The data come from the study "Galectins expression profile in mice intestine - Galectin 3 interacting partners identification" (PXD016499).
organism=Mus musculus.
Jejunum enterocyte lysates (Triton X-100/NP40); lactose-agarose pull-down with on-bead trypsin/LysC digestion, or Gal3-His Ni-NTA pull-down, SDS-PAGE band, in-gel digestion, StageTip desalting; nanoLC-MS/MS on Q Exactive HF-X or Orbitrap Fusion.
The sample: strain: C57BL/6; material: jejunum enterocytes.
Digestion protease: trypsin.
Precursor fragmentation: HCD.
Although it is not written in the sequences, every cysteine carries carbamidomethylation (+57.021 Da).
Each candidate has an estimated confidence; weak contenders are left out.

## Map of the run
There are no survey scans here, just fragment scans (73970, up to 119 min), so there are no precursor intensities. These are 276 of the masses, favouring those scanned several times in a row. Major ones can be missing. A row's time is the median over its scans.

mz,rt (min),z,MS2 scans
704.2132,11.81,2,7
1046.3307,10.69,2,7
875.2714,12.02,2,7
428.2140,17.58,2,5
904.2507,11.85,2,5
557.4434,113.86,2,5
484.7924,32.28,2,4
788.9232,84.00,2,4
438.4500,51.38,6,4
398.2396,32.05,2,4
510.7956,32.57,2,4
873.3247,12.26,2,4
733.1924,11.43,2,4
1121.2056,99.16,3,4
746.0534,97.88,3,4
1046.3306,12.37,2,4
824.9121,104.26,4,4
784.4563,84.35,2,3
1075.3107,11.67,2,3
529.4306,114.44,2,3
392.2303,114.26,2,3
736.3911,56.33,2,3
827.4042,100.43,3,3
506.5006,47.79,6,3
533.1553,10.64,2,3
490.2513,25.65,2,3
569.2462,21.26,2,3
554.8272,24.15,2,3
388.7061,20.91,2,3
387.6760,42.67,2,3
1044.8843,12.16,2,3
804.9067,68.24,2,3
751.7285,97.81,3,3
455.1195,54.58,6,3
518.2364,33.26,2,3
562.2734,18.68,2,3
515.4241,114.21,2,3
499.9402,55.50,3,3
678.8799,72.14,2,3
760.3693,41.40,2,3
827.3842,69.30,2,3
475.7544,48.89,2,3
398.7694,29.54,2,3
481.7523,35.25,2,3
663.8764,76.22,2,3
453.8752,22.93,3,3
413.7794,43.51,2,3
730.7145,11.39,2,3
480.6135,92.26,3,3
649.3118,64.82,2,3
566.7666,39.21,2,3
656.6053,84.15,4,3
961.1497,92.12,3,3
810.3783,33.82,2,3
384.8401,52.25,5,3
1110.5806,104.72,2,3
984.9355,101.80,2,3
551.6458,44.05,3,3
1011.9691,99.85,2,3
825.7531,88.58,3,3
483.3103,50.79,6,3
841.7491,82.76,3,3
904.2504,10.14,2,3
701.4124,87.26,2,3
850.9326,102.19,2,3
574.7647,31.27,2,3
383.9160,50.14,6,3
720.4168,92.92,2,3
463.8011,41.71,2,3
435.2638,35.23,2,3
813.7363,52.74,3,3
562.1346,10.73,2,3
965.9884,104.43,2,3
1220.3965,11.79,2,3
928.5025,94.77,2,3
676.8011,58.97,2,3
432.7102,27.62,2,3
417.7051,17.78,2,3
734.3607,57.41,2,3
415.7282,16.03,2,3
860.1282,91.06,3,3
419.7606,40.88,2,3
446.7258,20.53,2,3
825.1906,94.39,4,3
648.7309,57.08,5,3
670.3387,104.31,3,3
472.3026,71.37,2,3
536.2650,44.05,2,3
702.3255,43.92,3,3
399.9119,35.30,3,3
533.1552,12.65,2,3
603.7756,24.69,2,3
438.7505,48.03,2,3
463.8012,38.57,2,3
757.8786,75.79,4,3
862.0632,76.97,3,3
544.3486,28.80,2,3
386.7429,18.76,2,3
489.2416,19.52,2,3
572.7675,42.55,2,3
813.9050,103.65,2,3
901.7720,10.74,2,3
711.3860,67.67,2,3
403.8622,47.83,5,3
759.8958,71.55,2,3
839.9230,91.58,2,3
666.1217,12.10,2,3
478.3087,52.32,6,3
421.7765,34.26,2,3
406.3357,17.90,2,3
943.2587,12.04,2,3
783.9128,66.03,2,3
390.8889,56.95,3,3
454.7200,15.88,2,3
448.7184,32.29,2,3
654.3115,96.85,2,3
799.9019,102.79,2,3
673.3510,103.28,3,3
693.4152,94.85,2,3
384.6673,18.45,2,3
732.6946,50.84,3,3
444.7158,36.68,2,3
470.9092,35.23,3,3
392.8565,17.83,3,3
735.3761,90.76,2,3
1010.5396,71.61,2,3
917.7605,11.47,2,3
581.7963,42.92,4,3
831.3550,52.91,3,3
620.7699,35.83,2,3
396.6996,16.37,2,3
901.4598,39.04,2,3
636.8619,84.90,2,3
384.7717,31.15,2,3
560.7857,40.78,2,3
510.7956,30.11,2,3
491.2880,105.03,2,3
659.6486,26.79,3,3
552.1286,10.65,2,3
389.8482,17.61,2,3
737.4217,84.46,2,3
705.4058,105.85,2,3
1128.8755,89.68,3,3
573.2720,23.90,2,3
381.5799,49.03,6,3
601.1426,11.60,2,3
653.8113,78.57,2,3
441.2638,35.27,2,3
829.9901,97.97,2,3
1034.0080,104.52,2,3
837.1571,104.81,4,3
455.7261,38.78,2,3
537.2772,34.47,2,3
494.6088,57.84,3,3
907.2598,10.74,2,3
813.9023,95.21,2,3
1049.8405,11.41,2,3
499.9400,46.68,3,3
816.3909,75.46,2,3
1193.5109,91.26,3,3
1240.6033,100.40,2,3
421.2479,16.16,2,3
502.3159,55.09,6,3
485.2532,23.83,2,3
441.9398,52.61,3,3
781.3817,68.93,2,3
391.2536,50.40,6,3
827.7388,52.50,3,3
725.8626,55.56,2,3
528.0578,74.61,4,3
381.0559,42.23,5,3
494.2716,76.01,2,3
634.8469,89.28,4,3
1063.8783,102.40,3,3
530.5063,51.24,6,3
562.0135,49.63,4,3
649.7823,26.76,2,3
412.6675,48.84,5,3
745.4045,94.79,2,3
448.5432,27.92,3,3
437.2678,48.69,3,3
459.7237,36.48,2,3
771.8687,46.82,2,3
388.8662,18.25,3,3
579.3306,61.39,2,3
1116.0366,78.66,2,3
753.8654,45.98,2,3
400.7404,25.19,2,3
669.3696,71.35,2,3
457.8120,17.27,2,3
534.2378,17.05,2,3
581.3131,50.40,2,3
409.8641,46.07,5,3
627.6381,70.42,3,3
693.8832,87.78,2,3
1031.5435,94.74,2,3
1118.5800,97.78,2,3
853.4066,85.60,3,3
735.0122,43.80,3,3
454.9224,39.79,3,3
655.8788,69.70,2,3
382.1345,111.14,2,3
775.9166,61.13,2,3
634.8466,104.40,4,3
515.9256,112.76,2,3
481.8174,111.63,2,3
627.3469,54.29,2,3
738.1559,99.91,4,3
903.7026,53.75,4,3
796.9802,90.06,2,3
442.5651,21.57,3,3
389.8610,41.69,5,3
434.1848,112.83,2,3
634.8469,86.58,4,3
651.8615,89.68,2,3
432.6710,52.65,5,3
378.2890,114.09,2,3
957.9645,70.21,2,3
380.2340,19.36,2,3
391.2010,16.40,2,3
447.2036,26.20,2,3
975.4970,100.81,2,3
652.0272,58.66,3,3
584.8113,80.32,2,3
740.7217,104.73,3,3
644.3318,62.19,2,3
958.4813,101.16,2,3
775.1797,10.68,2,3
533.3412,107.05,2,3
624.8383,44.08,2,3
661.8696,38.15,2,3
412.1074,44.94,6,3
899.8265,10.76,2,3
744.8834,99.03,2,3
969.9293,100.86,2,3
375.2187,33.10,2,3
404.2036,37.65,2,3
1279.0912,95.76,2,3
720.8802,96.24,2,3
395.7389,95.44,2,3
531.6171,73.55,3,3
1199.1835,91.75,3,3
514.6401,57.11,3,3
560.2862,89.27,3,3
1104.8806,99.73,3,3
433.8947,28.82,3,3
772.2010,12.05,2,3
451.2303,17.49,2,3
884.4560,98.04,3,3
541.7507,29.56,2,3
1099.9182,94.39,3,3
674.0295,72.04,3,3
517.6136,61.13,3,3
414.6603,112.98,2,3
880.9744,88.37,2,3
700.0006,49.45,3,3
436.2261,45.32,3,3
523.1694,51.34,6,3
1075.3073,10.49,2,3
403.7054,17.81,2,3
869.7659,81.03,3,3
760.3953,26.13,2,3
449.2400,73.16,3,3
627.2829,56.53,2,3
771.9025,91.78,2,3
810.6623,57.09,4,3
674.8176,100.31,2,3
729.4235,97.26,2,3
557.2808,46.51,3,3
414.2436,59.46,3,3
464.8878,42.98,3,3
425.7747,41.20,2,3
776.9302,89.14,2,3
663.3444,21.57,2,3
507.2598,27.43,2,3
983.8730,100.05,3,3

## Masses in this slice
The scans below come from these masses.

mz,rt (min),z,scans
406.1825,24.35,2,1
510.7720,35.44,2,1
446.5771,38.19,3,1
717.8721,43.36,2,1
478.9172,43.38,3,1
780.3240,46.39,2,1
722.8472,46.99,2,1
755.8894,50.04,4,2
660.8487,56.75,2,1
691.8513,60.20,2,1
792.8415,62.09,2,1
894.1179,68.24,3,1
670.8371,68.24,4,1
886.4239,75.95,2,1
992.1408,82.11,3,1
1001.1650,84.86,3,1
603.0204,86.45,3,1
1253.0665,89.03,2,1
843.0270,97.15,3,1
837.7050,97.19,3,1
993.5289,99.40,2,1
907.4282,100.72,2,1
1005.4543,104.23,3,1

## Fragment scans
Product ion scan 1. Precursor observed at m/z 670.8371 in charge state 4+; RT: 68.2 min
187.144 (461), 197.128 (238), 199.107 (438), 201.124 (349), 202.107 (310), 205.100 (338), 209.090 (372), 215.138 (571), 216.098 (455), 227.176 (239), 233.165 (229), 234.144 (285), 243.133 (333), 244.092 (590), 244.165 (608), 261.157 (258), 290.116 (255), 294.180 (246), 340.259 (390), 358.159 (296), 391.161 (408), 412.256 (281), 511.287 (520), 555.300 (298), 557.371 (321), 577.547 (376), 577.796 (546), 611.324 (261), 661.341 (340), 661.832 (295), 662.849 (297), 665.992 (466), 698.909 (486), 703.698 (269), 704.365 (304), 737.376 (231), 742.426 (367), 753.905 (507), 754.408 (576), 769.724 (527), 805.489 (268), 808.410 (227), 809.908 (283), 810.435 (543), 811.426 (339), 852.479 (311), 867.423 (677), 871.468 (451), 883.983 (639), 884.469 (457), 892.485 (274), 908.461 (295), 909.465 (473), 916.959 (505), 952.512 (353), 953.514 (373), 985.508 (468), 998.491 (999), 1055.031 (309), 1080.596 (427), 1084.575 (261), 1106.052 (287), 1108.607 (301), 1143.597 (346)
Matched peaks:
m/z 234.144: y2
m/z 809.908: y13++
m/z 867.423: y14++
m/z 916.959: y15++
m/z 998.491: y16++
m/z 665.992: y16+++
m/z 1055.031: y17++
m/z 703.698: y17+++
m/z 737.376: y18+++
m/z 769.724: y19+++
m/z 577.547: y19++++
m/z 215.138: y4-NH3++
m/z 209.090: b2-H2O
m/z 199.107: a2
m/z 577.796: y19++++ iso1
Leading candidate: EPFPTIYVDSQKENERWDVISK
Est. probability: 90%

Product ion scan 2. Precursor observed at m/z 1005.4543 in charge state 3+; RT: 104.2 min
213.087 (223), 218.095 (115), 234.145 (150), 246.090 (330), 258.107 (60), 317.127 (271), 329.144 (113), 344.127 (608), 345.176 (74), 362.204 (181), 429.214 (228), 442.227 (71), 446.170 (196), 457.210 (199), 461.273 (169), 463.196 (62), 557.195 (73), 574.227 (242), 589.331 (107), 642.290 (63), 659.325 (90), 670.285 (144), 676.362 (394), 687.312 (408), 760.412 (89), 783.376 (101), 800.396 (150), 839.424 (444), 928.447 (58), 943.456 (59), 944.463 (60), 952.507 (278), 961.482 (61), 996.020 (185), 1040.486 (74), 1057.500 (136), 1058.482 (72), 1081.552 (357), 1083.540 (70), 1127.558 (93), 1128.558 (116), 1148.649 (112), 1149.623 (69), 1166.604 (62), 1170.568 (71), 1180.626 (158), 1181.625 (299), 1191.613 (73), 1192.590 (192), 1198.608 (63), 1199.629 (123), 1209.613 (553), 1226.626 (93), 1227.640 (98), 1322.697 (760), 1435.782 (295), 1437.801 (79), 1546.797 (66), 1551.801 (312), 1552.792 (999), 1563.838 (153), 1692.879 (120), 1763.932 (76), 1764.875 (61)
Matched peaks: none
Leading candidate: none found
Part of the spectrum fits: NMAEQIIQEIYSQVQSK, charge 2, m/z 1005.01; its peaks: y2 234.145, b2 246.090, b3 317.127, y3 362.204, b4 446.170, y4 461.273, b5 574.227, y5 589.331, y6 676.362, b6 687.312, b7 800.396, y7 839.424, y8 952.507, b9 1057.500, y9 1081.552, y10 1209.613, y11 1322.697, y12 1435.782, y13 1563.838, y14 1692.879

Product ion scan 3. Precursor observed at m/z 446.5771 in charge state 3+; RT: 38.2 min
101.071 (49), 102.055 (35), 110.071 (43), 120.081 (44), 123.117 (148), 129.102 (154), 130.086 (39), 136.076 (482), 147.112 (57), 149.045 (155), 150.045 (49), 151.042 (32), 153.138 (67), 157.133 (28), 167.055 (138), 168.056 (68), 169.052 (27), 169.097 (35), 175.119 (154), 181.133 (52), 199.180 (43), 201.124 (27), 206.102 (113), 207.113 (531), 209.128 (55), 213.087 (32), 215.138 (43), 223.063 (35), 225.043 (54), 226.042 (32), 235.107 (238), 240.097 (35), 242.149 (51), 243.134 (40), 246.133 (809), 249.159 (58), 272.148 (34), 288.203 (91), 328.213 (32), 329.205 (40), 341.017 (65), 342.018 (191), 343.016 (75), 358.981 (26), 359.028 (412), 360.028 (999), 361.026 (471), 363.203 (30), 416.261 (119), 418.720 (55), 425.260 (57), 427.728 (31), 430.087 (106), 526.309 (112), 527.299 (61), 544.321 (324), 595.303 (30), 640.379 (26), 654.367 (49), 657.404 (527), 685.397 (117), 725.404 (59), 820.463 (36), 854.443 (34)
Matched peaks:
m/z 175.119: y1
m/z 288.203: y2
m/z 425.260: y3
m/z 526.309: y4
m/z 654.367: y5
m/z 725.404: y6
m/z 363.203: y6++
m/z 854.443: y7
m/z 427.728: y7++
m/z 418.720: y7-H2O++
m/z 240.097: b2-H2O
m/z 595.303: b5-H2O
m/z 101.071: a1
m/z 102.055: imm(E)
m/z 110.071: imm(H)
Leading candidate: QELLEAQTHIR
Est. probability: 90%
Probably co-isolated: AYLQQLR, charge 2, m/z 446.26; its peaks: b2 235.107, y3 416.261, y4 544.321, y5 657.404, y6 820.463

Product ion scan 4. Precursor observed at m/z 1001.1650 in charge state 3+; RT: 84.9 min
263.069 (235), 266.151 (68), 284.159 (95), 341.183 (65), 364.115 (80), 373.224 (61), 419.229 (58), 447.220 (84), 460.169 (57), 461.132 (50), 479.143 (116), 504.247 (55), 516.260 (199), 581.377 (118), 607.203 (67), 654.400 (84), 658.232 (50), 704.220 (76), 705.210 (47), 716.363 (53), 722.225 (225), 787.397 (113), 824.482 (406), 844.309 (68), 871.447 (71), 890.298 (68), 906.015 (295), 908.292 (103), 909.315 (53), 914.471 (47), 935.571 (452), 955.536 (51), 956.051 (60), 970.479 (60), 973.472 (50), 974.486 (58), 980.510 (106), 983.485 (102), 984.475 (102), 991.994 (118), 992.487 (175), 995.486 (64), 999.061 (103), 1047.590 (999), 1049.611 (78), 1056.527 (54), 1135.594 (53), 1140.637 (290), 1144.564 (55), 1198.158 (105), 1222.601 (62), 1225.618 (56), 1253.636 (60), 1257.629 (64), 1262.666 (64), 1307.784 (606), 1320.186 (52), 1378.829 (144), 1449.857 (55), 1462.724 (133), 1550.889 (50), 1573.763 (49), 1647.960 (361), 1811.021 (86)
Matched peaks:
m/z 581.377: y5
m/z 935.571: y9
m/z 1307.784: y12
m/z 654.400: y12++
m/z 1378.829: y13
m/z 1449.857: y14
m/z 1550.889: y15
m/z 1647.960: y16
m/z 824.482: y16++
m/z 1811.021: y17
m/z 906.015: y17++
m/z 955.536: y18++
m/z 999.061: y19++
m/z 1047.590: y20++
m/z 1140.637: y21++
m/z 1198.158: y22++
m/z 263.069: b2
m/z 364.115: b3
m/z 479.143: b4
m/z 607.203: b5
m/z 722.225: b6
m/z 461.132: b4-H2O
m/z 658.232: b6-CH4SO
m/z 704.220: b6-H2O
m/z 705.210: b6-NH3
m/z 844.309: b7-CH4SO
m/z 890.298: b7-H2O
m/z 995.486: precursor-NH3+++
m/z 266.151: int(PSV-H2O)
m/z 284.159: int(PSV)
m/z 341.183: int(PTAA)
m/z 373.224: int(PFK)
m/z 447.220: int(PSVY)
m/z 460.169: int(DTDQ)
Leading candidate: M(ox)DTDQDWPSVYPTAAPFKPSAVPLPVR
Est. probability: 99%

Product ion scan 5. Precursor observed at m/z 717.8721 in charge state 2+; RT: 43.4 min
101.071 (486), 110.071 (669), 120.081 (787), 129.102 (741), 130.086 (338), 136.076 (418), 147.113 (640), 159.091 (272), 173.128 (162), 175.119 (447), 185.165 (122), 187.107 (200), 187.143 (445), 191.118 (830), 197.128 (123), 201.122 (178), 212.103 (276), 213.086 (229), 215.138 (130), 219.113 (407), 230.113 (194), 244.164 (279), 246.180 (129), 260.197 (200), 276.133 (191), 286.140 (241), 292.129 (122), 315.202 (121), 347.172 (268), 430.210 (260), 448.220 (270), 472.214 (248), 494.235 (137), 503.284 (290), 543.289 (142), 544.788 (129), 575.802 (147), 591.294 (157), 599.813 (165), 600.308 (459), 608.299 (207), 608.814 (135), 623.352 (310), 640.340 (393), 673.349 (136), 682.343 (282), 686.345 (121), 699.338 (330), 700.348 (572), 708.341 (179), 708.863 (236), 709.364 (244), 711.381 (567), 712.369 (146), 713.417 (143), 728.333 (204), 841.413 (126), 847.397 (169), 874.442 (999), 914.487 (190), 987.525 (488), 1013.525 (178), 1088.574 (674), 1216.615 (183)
Matched peaks:
m/z 147.113: y1
m/z 260.197: y2
m/z 503.284: y4
m/z 640.340: y5
m/z 711.381: y6
m/z 874.442: y7
m/z 987.525: y8
m/z 1088.574: y9
m/z 544.788: y9++
m/z 1216.615: y10
m/z 608.814: y10++
m/z 682.343: y11++
m/z 219.113: b2
m/z 347.172: b3
m/z 448.220: b4
m/z 129.102: y1-H2O
m/z 130.086: y1-NH3
m/z 599.813: y10-H2O++
m/z 600.308: y10-NH3++
m/z 673.349: y11-H2O++
m/z 430.210: b4-H2O
m/z 543.289: b5-H2O
m/z 191.118: a2
m/z 708.863: precursor-H2O++
m/z 709.364: precursor-NH3++
m/z 187.143: int(TL-CO)
m/z 197.128: int(TL-H2O)
m/z 212.103: int(QT-H2O)
m/z 215.138: int(TL)
m/z 230.113: int(QT)
m/z 276.133: int(FQ)
m/z 494.235: int(HDQL)
m/z 101.071: imm(Q)
m/z 110.071: imm(H)
m/z 120.081: imm(F)
m/z 136.076: imm(Y)
Leading candidate: AFQTLYAHDQLK
Est. probability: 99%

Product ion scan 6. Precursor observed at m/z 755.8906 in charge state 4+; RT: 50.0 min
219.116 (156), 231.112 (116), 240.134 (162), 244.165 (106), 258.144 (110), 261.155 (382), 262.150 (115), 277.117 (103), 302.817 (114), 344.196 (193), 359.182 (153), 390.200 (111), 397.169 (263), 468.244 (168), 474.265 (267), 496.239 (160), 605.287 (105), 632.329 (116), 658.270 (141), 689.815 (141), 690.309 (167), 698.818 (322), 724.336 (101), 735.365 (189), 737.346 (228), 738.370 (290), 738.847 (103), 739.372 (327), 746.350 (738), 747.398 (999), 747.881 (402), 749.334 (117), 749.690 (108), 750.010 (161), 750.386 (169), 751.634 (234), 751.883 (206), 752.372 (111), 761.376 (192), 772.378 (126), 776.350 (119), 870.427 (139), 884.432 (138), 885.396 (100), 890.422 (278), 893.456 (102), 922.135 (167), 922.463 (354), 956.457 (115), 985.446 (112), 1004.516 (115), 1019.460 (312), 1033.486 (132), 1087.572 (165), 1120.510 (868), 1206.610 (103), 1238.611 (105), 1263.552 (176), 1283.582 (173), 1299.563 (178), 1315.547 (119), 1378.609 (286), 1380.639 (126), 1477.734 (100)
Matched peaks:
m/z 262.150: y2
m/z 632.329: y5
m/z 761.376: y6
m/z 890.422: y7
m/z 1019.460: y8
m/z 1120.510: y9
m/z 1283.582: y10
m/z 1380.639: y11
m/z 261.155: b2
m/z 738.847: y12-NH3++
m/z 751.634: precursor-NH3++++
m/z 751.883: precursor-NH3++++ iso1
Leading candidate: IFLVFGYQFGNIKLPYTEEEEQLSR
Est. probability: 90%

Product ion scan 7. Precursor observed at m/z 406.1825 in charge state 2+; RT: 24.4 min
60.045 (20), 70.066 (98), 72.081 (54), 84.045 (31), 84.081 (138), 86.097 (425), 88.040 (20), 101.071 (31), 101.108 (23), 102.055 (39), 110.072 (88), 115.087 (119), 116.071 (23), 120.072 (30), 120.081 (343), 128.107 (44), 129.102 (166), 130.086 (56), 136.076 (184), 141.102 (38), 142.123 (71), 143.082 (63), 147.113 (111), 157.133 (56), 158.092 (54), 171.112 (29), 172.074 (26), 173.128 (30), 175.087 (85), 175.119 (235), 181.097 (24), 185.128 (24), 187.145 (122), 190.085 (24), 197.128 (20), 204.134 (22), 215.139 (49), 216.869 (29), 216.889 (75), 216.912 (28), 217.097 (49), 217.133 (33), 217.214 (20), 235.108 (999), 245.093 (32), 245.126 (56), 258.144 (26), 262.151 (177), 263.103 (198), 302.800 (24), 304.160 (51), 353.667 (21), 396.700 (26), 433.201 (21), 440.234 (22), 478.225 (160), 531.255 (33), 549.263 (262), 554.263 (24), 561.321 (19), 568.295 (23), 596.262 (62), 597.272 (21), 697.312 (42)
Matched peaks:
m/z 175.119: y1
m/z 262.151: y2
m/z 478.225: y4
m/z 549.263: y5
m/z 263.103: b2
m/z 158.092: y1-NH3
m/z 245.126: y2-NH3
m/z 531.255: y5-H2O
m/z 245.093: b2-H2O
m/z 88.040: a1
m/z 235.108: a2
m/z 60.045: imm(S)
m/z 84.045: imm(E-H2O)
m/z 102.055: imm(E)
m/z 120.081: imm(F)
Leading candidate: DFASESR
Est. probability: 90%

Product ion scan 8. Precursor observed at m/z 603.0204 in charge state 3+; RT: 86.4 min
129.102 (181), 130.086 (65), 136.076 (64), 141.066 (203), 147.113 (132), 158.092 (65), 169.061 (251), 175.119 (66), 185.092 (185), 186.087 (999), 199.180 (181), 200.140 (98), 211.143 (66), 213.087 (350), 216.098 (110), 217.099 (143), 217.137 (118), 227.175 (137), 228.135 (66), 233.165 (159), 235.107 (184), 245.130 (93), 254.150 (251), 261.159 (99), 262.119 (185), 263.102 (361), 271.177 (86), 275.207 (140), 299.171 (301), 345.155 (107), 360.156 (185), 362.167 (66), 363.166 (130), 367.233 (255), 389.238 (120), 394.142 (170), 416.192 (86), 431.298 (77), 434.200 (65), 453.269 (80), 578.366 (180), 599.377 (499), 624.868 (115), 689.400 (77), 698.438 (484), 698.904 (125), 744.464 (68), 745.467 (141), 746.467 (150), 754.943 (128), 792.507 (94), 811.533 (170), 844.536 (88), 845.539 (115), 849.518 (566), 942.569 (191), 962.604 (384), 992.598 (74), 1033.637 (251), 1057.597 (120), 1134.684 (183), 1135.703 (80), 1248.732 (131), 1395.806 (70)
Matched peaks:
m/z 147.113: y1
m/z 275.207: y2
m/z 431.298: y4
m/z 578.366: y5
m/z 849.518: y8
m/z 962.604: y9
m/z 1033.637: y10
m/z 1134.684: y11
m/z 1248.732: y12
m/z 624.868: y12++
m/z 1395.806: y13
m/z 754.943: y14++
m/z 186.087: b2
m/z 299.171: b3
m/z 129.102: y1-H2O
m/z 130.086: y1-NH3
m/z 689.400: y13-H2O++
m/z 169.061: b2-NH3
m/z 158.092: a2
m/z 271.177: a3
m/z 345.155: int(FNT-H2O)
m/z 363.166: int(FNT)
Leading candidate: ANIIFNTALGTIFGVKK
Est. probability: 99%

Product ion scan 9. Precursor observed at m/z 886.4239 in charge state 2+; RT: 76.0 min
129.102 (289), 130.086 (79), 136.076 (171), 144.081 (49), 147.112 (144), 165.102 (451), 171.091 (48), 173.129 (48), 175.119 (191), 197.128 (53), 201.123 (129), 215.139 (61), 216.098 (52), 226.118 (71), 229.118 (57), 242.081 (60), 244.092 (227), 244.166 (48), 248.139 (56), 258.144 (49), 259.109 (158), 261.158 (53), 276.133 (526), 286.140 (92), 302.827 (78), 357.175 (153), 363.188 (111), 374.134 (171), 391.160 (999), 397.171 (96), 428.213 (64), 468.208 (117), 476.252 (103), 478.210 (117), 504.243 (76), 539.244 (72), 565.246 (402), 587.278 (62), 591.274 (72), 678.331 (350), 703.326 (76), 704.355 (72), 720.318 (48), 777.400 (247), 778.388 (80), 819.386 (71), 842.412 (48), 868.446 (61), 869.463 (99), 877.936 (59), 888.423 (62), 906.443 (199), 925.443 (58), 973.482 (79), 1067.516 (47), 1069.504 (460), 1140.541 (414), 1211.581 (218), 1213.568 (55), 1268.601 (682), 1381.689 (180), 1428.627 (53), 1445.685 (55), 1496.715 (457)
Matched peaks:
m/z 147.112: y1
m/z 363.188: y3
m/z 478.210: y4
m/z 565.246: y5
m/z 678.331: y6
m/z 777.400: y7
m/z 906.443: y8
m/z 1069.504: y9
m/z 1140.541: y10
m/z 1211.581: y11
m/z 1268.601: y12
m/z 1381.689: y13
m/z 276.133: b2
m/z 391.160: b3
m/z 504.243: b4
m/z 129.102: y1-H2O
m/z 130.086: y1-NH3
m/z 258.144: y2-H2O
m/z 888.423: y8-H2O
m/z 259.109: b2-NH3
m/z 374.134: b3-NH3
m/z 248.139: a2
m/z 476.252: a4
m/z 173.129: int(LS-CO)
m/z 201.123: int(LS)
m/z 216.098: int(QD-CO)
m/z 229.118: int(DL)
m/z 244.092: int(QD)
m/z 286.140: int(DLG)
m/z 357.175: int(QDL)
m/z 136.076: imm(Y)
Leading candidate: FQDLGAAYEVLSDSEK
Est. probability: 99%

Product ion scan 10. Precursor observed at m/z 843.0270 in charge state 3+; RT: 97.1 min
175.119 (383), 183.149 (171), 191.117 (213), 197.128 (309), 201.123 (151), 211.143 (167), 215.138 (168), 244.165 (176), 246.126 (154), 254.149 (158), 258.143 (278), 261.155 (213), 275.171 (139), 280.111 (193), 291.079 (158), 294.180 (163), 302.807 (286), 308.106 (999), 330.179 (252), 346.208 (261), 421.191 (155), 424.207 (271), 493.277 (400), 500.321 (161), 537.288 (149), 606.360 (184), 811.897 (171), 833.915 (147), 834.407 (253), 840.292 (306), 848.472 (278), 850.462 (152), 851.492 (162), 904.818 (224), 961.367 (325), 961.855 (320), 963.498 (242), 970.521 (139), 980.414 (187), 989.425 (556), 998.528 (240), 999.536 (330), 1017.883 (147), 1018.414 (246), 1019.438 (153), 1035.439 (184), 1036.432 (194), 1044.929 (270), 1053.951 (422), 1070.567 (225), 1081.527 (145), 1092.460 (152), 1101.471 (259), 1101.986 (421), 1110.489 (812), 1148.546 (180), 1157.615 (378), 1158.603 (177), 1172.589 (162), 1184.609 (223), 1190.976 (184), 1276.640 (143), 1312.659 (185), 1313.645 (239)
Matched peaks:
m/z 275.171: y2
m/z 346.208: y3
m/z 493.277: y4
m/z 606.360: y5
m/z 811.897: y15++
m/z 989.425: y18++
m/z 1053.951: y19++
m/z 1110.489: y20++
m/z 308.106: b2
m/z 421.191: b3
m/z 258.143: y2-NH3
m/z 980.414: y18-H2O++
m/z 1044.929: y19-H2O++
m/z 1101.471: y20-H2O++
m/z 1101.986: y20-NH3++
m/z 280.111: a2
Leading candidate: FCLEGMEESGSEGLDELIFAQK + a calcium ion in place of two protons (+37.947 Da) (site open)
Est. probability: 40%

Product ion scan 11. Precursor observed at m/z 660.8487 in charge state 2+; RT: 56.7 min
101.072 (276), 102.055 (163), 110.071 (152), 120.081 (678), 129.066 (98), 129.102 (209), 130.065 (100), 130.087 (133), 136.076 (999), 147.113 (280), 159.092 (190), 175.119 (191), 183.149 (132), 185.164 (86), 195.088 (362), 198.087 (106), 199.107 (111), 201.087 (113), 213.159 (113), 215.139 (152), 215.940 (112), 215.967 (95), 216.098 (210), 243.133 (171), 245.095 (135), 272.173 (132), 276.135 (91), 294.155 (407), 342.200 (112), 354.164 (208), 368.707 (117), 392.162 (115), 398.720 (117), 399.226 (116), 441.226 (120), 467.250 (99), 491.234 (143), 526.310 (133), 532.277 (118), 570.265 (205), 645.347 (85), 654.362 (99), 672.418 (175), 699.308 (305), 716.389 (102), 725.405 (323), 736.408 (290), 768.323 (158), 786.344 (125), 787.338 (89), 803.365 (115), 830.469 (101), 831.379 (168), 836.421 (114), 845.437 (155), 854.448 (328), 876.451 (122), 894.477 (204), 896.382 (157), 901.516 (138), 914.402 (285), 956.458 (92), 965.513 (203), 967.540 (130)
Relative to scan 3, the neutral mass is about 17.03 Da lighter. Recurring here: that scan's y1, y4, y5, y6 and y7.
Matched peaks:
m/z 175.119: y1
m/z 526.310: y4
m/z 654.362: y5
m/z 725.405: y6
m/z 854.448: y7
m/z 967.540: y8
m/z 354.164: b3
m/z 467.250: b4
m/z 101.072: imm(Q)
m/z 102.055: imm(E)
m/z 110.071: imm(H)
Leading candidate: (pyro)-QELLEAQTHIR
Est. probability: 99%
Probably co-isolated: GHVFEESQVAGTPM(ox)FVVK, charge 3, m/z 659.99; its peaks: y1 147.113, b2 195.088, b3 294.155, b4 441.226, b5 570.265, b6 699.308, y6 736.408, b7 786.344, y8 894.477, b8 914.402, y9 965.513

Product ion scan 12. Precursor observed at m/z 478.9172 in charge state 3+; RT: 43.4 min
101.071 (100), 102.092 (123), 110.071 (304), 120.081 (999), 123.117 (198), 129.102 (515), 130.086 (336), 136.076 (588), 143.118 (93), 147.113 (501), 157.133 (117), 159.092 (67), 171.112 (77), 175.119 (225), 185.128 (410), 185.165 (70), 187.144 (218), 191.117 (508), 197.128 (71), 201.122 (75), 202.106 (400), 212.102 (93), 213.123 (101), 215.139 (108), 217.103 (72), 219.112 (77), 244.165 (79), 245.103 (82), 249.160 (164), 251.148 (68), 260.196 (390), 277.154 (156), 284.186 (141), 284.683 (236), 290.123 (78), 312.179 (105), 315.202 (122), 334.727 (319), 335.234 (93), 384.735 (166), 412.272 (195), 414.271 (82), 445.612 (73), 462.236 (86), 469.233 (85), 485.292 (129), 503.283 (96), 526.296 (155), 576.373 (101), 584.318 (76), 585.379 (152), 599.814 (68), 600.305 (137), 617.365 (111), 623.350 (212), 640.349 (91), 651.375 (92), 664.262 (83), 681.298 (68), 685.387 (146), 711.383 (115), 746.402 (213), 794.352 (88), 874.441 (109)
Same neutral mass as scan 5, in a different charge state and at about the same time. The peaks in common include that scan's b2, y1, y2, y4, y5, y6 and y7.
Matched peaks:
m/z 147.113: y1
m/z 260.196: y2
m/z 503.283: y4
m/z 640.349: y5
m/z 711.383: y6
m/z 874.441: y7
m/z 219.112: b2
m/z 129.102: y1-H2O
m/z 130.086: y1-NH3
m/z 599.814: y10-H2O++
m/z 600.305: y10-NH3++
m/z 191.117: a2
m/z 101.071: imm(Q)
m/z 110.071: imm(H)
m/z 120.081: imm(F)
m/z 136.076: imm(Y)
Leading candidate: AFQTLYAHDQLK
Est. probability: 99%
Probably co-isolated: VAIHYINPPNPAK, charge 3, m/z 478.60; its peaks: b2 171.112, y3 315.202, y5 526.296, b5 584.318, y6 623.350

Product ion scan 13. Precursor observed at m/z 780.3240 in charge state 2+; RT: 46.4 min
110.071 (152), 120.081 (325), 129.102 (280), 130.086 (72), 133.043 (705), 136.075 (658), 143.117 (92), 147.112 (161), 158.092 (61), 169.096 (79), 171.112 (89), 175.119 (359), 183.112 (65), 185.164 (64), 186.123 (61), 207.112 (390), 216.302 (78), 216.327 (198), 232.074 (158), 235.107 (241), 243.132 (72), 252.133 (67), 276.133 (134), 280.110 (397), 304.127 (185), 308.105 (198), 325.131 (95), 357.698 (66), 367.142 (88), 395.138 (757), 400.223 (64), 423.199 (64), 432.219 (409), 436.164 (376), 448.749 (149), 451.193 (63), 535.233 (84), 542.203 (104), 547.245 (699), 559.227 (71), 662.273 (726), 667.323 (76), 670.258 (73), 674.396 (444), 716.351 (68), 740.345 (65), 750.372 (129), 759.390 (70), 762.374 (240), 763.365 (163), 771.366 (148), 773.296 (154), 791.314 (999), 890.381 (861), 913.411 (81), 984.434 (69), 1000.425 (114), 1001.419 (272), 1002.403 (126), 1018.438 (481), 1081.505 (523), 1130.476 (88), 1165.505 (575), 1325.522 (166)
Matched peaks:
m/z 175.119: y1
m/z 432.219: y3
m/z 547.245: y4
m/z 662.273: y5
m/z 791.314: y6
m/z 890.381: y7
m/z 1018.438: y8
m/z 1165.505: y9
m/z 1325.522: y10
m/z 235.107: b2
m/z 395.138: b3
m/z 542.203: b4
m/z 670.258: b5
m/z 158.092: y1-NH3
m/z 773.296: y6-H2O
m/z 1000.425: y8-H2O
m/z 1001.419: y8-NH3
m/z 207.112: a2
m/z 367.142: a3
m/z 232.074: int(AC)
m/z 276.133: int(FQ)
m/z 280.110: int(CF-CO)
m/z 308.105: int(CF)
m/z 436.164: int(CFQ)
m/z 535.233: int(CFQV)
m/z 120.081: imm(F)
m/z 133.043: imm(C(cam))
m/z 136.075: imm(Y)
Leading candidate: YACFQVEN(deam)DQER
Est. probability: 99%

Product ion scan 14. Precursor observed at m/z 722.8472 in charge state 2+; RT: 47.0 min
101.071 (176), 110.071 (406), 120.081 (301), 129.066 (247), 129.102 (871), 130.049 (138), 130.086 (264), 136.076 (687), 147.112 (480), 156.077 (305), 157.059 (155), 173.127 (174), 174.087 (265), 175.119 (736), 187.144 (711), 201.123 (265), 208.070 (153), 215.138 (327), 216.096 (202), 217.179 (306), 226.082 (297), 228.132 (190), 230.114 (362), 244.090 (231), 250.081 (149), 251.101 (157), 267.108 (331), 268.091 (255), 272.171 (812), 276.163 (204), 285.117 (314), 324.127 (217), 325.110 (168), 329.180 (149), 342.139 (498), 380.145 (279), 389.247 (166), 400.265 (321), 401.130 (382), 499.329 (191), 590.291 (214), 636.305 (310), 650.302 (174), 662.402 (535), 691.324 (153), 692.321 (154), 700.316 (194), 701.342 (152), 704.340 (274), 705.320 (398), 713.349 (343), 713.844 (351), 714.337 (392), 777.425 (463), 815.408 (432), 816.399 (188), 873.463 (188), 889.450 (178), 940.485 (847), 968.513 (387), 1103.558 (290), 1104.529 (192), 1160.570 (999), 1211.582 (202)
Matched peaks:
m/z 175.119: y1
m/z 272.171: y2
m/z 400.265: y3
m/z 499.329: y4
m/z 662.402: y5
m/z 777.425: y6
m/z 940.485: y7
m/z 1103.558: y8
m/z 1160.570: y9
m/z 157.059: b1
m/z 285.117: b2
m/z 342.139: b3
m/z 636.305: y10-NH3++
m/z 267.108: b2-H2O
m/z 268.091: b2-NH3
m/z 324.127: b3-H2O
m/z 325.110: b3-NH3
m/z 129.066: a1
m/z 713.844: precursor-H2O++
m/z 714.337: precursor-NH3++
m/z 101.071: imm(Q)
m/z 136.076: imm(Y)
Leading candidate: (ac)-NQGYYDYVKPR
Est. probability: 85%

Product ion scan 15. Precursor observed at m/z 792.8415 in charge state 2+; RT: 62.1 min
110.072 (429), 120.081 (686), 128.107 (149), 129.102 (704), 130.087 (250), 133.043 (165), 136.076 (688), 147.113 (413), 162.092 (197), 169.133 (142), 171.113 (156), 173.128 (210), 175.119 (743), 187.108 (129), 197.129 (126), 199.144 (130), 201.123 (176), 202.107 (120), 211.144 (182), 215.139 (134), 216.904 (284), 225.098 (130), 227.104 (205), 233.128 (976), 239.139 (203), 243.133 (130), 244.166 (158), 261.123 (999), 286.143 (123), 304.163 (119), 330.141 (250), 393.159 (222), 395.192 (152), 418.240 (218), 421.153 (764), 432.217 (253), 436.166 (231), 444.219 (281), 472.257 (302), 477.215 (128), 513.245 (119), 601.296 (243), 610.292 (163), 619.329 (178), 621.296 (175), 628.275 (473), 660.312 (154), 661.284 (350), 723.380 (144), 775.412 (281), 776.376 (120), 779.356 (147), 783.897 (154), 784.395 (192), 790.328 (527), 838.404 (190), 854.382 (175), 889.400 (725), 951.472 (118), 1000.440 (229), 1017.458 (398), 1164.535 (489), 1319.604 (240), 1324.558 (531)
Matched peaks:
m/z 175.119: y1
m/z 304.163: y2
m/z 432.217: y3
m/z 661.284: y5
m/z 790.328: y6
m/z 889.400: y7
m/z 1017.458: y8
m/z 1164.535: y9
m/z 1324.558: y10
m/z 261.123: b2
m/z 421.153: b3
m/z 1000.440: y8-NH3
m/z 162.092: a1
m/z 233.128: a2
m/z 393.159: a3
m/z 436.166: int(CFQ)
m/z 120.081: imm(F)
m/z 133.043: imm(C(cam))
m/z 136.076: imm(Y)
Leading candidate: (+26)-YACFQVENDQER
Est. probability: 85%

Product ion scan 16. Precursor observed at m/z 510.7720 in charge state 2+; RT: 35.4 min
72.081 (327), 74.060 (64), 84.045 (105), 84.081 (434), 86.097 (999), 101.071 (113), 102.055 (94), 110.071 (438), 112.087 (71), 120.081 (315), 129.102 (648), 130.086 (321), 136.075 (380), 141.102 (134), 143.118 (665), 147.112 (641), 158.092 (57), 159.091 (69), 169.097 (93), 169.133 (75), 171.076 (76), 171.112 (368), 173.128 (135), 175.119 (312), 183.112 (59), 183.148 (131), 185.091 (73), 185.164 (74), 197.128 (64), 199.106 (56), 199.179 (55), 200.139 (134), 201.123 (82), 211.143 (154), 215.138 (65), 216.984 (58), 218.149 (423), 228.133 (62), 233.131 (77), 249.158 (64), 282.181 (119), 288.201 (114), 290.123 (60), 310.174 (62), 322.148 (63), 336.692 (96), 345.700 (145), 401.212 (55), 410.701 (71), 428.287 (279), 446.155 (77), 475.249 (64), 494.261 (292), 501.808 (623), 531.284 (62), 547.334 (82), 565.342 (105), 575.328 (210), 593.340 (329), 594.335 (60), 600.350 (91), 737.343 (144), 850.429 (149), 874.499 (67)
Matched peaks:
m/z 147.112: y1
m/z 310.174: y2
m/z 494.261: y4
m/z 737.343: y6
m/z 850.429: y7
m/z 475.249: y8++
m/z 171.112: b2
m/z 129.102: y1-H2O
m/z 130.086: y1-NH3
m/z 143.118: a2
m/z 72.081: imm(V)
m/z 84.045: imm(E-H2O)
m/z 84.081: imm(K-NH3)
m/z 86.097: imm(L/I)
m/z 102.055: imm(E)
m/z 136.075: imm(Y)
Leading candidate: AVINEPSYK
Est. probability: 99%

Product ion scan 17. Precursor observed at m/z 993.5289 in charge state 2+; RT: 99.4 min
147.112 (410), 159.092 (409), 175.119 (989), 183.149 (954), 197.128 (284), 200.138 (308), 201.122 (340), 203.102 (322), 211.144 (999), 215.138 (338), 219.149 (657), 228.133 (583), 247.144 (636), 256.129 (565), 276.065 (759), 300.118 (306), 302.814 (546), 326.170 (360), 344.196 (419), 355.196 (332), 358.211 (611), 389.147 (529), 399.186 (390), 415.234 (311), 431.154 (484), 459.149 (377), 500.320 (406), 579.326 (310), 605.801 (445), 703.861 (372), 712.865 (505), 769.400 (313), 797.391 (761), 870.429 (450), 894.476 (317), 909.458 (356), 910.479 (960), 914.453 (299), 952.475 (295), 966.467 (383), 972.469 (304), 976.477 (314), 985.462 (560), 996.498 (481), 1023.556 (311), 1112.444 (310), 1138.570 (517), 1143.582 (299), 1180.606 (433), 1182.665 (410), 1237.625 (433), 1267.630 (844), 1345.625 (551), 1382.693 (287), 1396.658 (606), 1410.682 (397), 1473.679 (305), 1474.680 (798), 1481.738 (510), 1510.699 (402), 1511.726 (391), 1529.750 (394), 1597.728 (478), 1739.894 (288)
Matched peaks:
m/z 203.102: y2
m/z 914.453: y8
m/z 985.462: y9
m/z 1382.693: y13
m/z 1529.750: y14
m/z 1739.894: y16
m/z 247.144: b2
m/z 344.196: b3
m/z 1511.726: y14-H2O
m/z 219.149: a2
Leading candidate: VFPLFGLQVACSHITLSP
Est. probability: 80%
Probably co-isolated: CDLSNEEDILSMFSAVR, charge 2, m/z 993.45; its peaks: y1 175.119, b2 276.065, b3 389.147, y7 797.391, y8 910.479, y9 1023.556, y11 1267.630, y12 1396.658

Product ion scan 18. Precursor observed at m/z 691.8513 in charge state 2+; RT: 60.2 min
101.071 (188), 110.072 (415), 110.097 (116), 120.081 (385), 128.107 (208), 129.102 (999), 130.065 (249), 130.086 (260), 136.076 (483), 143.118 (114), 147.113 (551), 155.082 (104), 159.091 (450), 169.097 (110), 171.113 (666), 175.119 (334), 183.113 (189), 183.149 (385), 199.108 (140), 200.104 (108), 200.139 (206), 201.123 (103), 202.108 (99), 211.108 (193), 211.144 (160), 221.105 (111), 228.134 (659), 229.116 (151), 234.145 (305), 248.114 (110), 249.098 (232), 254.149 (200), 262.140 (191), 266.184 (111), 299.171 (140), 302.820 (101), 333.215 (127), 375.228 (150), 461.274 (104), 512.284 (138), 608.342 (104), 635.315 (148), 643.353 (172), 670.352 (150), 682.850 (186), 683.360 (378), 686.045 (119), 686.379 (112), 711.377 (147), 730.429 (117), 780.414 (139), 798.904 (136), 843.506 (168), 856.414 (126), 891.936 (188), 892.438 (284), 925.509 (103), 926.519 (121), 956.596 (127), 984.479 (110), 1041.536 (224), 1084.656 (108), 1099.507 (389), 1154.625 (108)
Matched peaks:
m/z 147.113: y1
m/z 234.145: y2
m/z 333.215: y3
m/z 461.274: y4
m/z 608.342: y5
m/z 984.479: y8
m/z 1099.507: y9
m/z 129.102: y1-H2O
m/z 130.086: y1-NH3
m/z 266.184: b2-H2O
m/z 128.107: a1
m/z 682.850: precursor-H2O++
m/z 101.071: imm(Q)
m/z 120.081: imm(F)
Leading candidate: (ac)-LKDDNFFQVSK
Est. probability: 80%
Could also be: LK(ac)DDNFFQVSK - 10%
The site of the modification is ambiguous.

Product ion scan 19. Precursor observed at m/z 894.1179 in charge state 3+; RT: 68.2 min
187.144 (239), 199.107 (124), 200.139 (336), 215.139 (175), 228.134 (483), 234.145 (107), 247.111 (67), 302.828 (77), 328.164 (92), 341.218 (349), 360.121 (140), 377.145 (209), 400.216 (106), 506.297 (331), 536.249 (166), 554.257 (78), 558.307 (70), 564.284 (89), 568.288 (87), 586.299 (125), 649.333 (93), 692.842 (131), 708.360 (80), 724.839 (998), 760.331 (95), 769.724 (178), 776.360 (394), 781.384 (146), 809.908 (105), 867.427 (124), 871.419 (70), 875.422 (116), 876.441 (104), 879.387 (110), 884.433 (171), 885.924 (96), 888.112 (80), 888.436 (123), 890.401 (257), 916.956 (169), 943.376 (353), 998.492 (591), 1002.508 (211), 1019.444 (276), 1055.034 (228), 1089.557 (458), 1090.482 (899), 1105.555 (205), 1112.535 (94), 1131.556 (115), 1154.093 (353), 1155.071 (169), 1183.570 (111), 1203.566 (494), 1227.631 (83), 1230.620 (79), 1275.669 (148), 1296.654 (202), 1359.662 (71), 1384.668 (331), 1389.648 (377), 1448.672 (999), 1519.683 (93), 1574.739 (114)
The same neutral mass as scan 1, in a different charge state and at about the same time. Shared peaks include that scan's y2, y13++, y14++, y15++, y16++, y17++ and y19+++.
Matched peaks:
m/z 234.145: y2
m/z 809.908: y13++
m/z 867.427: y14++
m/z 916.956: y15++
m/z 998.492: y16++
m/z 1055.034: y17++
m/z 1105.555: y18++
m/z 1154.093: y19++
m/z 769.724: y19+++
m/z 1227.631: y20++
m/z 215.139: y4-NH3++
m/z 554.257: b5-H2O
m/z 1131.556: b10-H2O
m/z 199.107: a2
m/z 888.112: precursor-H2O+++
m/z 888.436: precursor-NH3+++
Leading candidate: EPFPTIYVDSQKENERWDVISK
Est. probability: 90%
Probably co-isolated: TLGQWIAENPDCLGSK, charge 2, m/z 894.94; its peaks: b4 400.216, y5 564.284, b5 586.299, y7 776.360, y8 890.401, y9 1019.444, y10 1090.482, y11 1203.566, y12 1389.648

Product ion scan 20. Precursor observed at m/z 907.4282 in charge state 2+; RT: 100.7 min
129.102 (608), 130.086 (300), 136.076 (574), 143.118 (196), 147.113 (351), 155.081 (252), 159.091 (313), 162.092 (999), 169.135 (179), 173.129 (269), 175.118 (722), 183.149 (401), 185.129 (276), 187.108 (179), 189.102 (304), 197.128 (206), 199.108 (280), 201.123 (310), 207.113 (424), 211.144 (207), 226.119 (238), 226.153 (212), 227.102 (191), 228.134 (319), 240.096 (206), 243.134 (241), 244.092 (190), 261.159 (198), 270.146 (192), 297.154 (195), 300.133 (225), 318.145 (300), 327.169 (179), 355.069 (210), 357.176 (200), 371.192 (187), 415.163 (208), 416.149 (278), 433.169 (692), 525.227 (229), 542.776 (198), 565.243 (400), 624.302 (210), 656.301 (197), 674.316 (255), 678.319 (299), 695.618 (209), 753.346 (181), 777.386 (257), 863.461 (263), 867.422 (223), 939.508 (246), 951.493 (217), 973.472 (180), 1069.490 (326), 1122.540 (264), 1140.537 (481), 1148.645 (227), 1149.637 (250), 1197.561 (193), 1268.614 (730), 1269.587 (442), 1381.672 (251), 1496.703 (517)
Against scan 9, this peptide measures about 42.01 Da heavier. Recurring here: that scan's y1, y5, y6, y7, y9, y10, y12 and y13. Shifted by that mass: scan 9's b2 to 318.145, b3 to 433.169.
Matched peaks:
m/z 147.113: y1
m/z 565.243: y5
m/z 678.319: y6
m/z 777.386: y7
m/z 1069.490: y9
m/z 1140.537: y10
m/z 1268.614: y12
m/z 1381.672: y13
m/z 1496.703: y14
m/z 318.145: b2
m/z 433.169: b3
m/z 674.316: b6
m/z 129.102: y1-H2O
m/z 130.086: y1-NH3
m/z 1122.540: y10-H2O
m/z 300.133: b2-H2O
m/z 415.163: b3-H2O
m/z 416.149: b3-NH3
m/z 656.301: b6-H2O
m/z 162.092: a1
m/z 173.129: int(LS-CO)
m/z 201.123: int(LS)
m/z 244.092: int(QD)
m/z 357.176: int(QDL)
m/z 136.076: imm(Y)
Leading candidate: (ac)-FQDLGAAYEVLSDSEK
Est. probability: 65%

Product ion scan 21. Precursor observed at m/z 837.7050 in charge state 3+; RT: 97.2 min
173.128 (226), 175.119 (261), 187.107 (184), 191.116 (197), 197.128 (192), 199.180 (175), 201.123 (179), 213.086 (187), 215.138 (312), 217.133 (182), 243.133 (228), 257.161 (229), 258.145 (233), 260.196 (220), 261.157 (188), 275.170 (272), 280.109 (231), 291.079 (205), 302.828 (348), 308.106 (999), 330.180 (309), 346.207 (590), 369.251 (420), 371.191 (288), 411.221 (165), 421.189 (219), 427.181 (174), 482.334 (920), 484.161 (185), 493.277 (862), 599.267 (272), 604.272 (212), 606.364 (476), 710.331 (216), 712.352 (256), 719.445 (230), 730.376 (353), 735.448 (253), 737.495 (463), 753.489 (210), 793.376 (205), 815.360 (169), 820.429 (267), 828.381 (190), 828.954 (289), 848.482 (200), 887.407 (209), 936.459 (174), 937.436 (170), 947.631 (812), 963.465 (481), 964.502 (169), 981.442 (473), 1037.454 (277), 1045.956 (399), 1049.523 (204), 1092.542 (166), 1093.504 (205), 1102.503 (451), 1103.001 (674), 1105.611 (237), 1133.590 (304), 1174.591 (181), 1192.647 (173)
Matched peaks:
m/z 275.170: y2
m/z 346.207: y3
m/z 493.277: y4
m/z 606.364: y5
m/z 719.445: y6
m/z 848.482: y7
m/z 887.407: y16++
m/z 981.442: y18++
m/z 1045.956: y19++
m/z 1102.503: y20++
m/z 308.106: b2
m/z 421.189: b3
m/z 257.161: y2-H2O
m/z 258.145: y2-NH3
m/z 1037.454: y19-NH3++
m/z 1093.504: y20-H2O++
m/z 280.109: a2
m/z 1103.001: y20++ iso1
Leading candidate: FCLEGMEESGSEGLDELIFAQK plus a sodium ion in place of a proton (+21.982 Da), site not determined
Est. probability: 40%

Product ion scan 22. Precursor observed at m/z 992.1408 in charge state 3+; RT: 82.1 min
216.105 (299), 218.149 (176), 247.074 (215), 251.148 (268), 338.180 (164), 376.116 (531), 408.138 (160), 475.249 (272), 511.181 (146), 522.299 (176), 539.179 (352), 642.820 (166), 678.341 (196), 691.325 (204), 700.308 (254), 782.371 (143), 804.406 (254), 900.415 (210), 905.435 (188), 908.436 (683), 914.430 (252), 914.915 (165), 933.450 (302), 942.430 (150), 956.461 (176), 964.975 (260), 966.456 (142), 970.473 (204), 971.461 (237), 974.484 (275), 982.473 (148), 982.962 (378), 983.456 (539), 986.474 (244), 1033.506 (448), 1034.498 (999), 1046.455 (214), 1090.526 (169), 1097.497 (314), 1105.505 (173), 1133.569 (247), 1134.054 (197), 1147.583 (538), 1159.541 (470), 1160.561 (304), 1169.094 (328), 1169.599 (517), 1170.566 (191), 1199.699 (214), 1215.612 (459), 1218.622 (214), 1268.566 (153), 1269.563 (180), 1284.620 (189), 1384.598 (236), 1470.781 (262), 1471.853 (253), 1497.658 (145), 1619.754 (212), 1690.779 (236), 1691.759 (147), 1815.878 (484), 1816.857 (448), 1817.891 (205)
Matched peaks:
m/z 218.149: y2
m/z 475.249: y4
m/z 691.325: y6
m/z 804.406: y7
m/z 933.450: y8
m/z 1034.498: y9
m/z 1147.583: y10
m/z 642.820: y11++
m/z 678.341: y12++
m/z 1815.878: y16
m/z 908.436: y16++
m/z 964.975: y17++
m/z 1033.506: y18++
m/z 1133.569: y20++
m/z 1169.094: y21++
m/z 1218.622: y22++
m/z 247.074: b2
m/z 376.116: b3
m/z 539.179: b4
m/z 1046.455: b9
m/z 1159.541: b10
m/z 1619.754: b14
m/z 1690.779: b15
m/z 914.430: b16++
m/z 956.461: y17-NH3++
m/z 1160.561: y21-NH3++
m/z 511.181: a4
m/z 986.474: precursor-NH3+++
m/z 251.148: int(LH)
m/z 338.180: int(SLH)
m/z 408.138: int(DEY)
m/z 1169.599: y21++ iso1
Leading candidate: MDEYVASLHLPTFDAHLTELTDEQAK
Est. probability: 99%

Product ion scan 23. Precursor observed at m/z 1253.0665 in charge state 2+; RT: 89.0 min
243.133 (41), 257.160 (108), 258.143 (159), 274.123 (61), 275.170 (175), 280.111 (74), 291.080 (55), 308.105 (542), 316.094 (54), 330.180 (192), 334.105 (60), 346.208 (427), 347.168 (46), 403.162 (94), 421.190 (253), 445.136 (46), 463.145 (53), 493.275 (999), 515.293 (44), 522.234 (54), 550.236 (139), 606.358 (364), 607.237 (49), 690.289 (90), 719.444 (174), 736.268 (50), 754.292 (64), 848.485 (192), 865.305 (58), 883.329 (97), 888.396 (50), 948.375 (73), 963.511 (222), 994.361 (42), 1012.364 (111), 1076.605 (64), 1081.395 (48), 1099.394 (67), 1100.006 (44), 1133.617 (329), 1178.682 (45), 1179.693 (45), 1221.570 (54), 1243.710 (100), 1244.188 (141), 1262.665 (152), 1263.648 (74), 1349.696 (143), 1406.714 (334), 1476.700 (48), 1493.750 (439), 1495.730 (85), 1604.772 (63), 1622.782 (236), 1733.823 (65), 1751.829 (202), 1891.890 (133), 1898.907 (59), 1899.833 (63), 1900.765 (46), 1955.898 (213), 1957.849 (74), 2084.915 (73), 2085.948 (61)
Matched peaks:
m/z 275.170: y2
m/z 346.208: y3
m/z 493.275: y4
m/z 606.358: y5
m/z 719.444: y6
m/z 848.485: y7
m/z 963.511: y8
m/z 1076.605: y9
m/z 1133.617: y10
m/z 1262.665: y11
m/z 1349.696: y12
m/z 1406.714: y13
m/z 1493.750: y14
m/z 1622.782: y15
m/z 1751.829: y16
m/z 1955.898: y18
m/z 2084.915: y19
m/z 308.105: b2
m/z 421.190: b3
m/z 550.236: b4
m/z 754.292: b6
m/z 883.329: b7
m/z 1012.364: b8
m/z 1099.394: b9
m/z 257.160: y2-H2O
m/z 258.143: y2-NH3
m/z 1604.772: y15-H2O
m/z 1733.823: y16-H2O
m/z 1891.890: y18-CH4SO
m/z 690.289: b6-CH4SO
m/z 948.375: b8-CH4SO
m/z 994.361: b8-H2O
m/z 1081.395: b9-H2O
m/z 280.111: a2
m/z 522.234: a4
m/z 243.133: int(LE)
m/z 274.123: int(CL)
m/z 316.094: int(EGM(ox)-H2O)
m/z 334.105: int(EGM(ox))
m/z 347.168: int(FAQ)
m/z 403.162: int(CLE)
m/z 463.145: int(EGM(ox)E)
Leading candidate: FCLEGM(ox)EESGSEGLDELIFAQK
Est. probability: 99%

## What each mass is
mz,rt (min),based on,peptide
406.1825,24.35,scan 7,DFASESR
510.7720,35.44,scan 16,AVINEPSYK
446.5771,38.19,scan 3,QELLEAQTHIR
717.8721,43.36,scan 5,AFQTLYAHDQLK
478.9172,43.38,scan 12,AFQTLYAHDQLK
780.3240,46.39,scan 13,YACFQVEN(deam)DQER
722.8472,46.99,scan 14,(ac)-NQGYYDYVKPR
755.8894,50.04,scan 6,IFLVFGYQFGNIKLPYTEEEEQLSR
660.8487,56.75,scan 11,(pyro)-QELLEAQTHIR
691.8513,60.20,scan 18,(ac)-LKDDNFFQVSK (site uncertain)
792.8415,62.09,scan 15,(+26)-YACFQVENDQER
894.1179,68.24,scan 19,EPFPTIYVDSQKENERWDVISK
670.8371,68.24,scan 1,EPFPTIYVDSQKENERWDVISK
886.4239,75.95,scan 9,FQDLGAAYEVLSDSEK
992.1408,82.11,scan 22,MDEYVASLHLPTFDAHLTELTDEQAK
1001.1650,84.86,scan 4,M(ox)DTDQDWPSVYPTAAPFKPSAVPLPVR
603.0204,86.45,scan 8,ANIIFNTALGTIFGVKK
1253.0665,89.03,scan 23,FCLEGM(ox)EESGSEGLDELIFAQK
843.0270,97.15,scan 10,"FCLEGMEESGSEGLDELIFAQK, carrying a calcium ion in place of two protons (+37.947 Da) at an undetermined site (only a guess)"
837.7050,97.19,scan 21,FCLEGMEESGSEGLDELIFAQK with a sodium ion in place of a proton (+21.982 Da); the site is not settled (only a guess)
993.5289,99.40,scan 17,VFPLFGLQVACSHITLSP (uncertain)
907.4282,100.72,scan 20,(ac)-FQDLGAAYEVLSDSEK (uncertain)
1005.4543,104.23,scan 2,unknown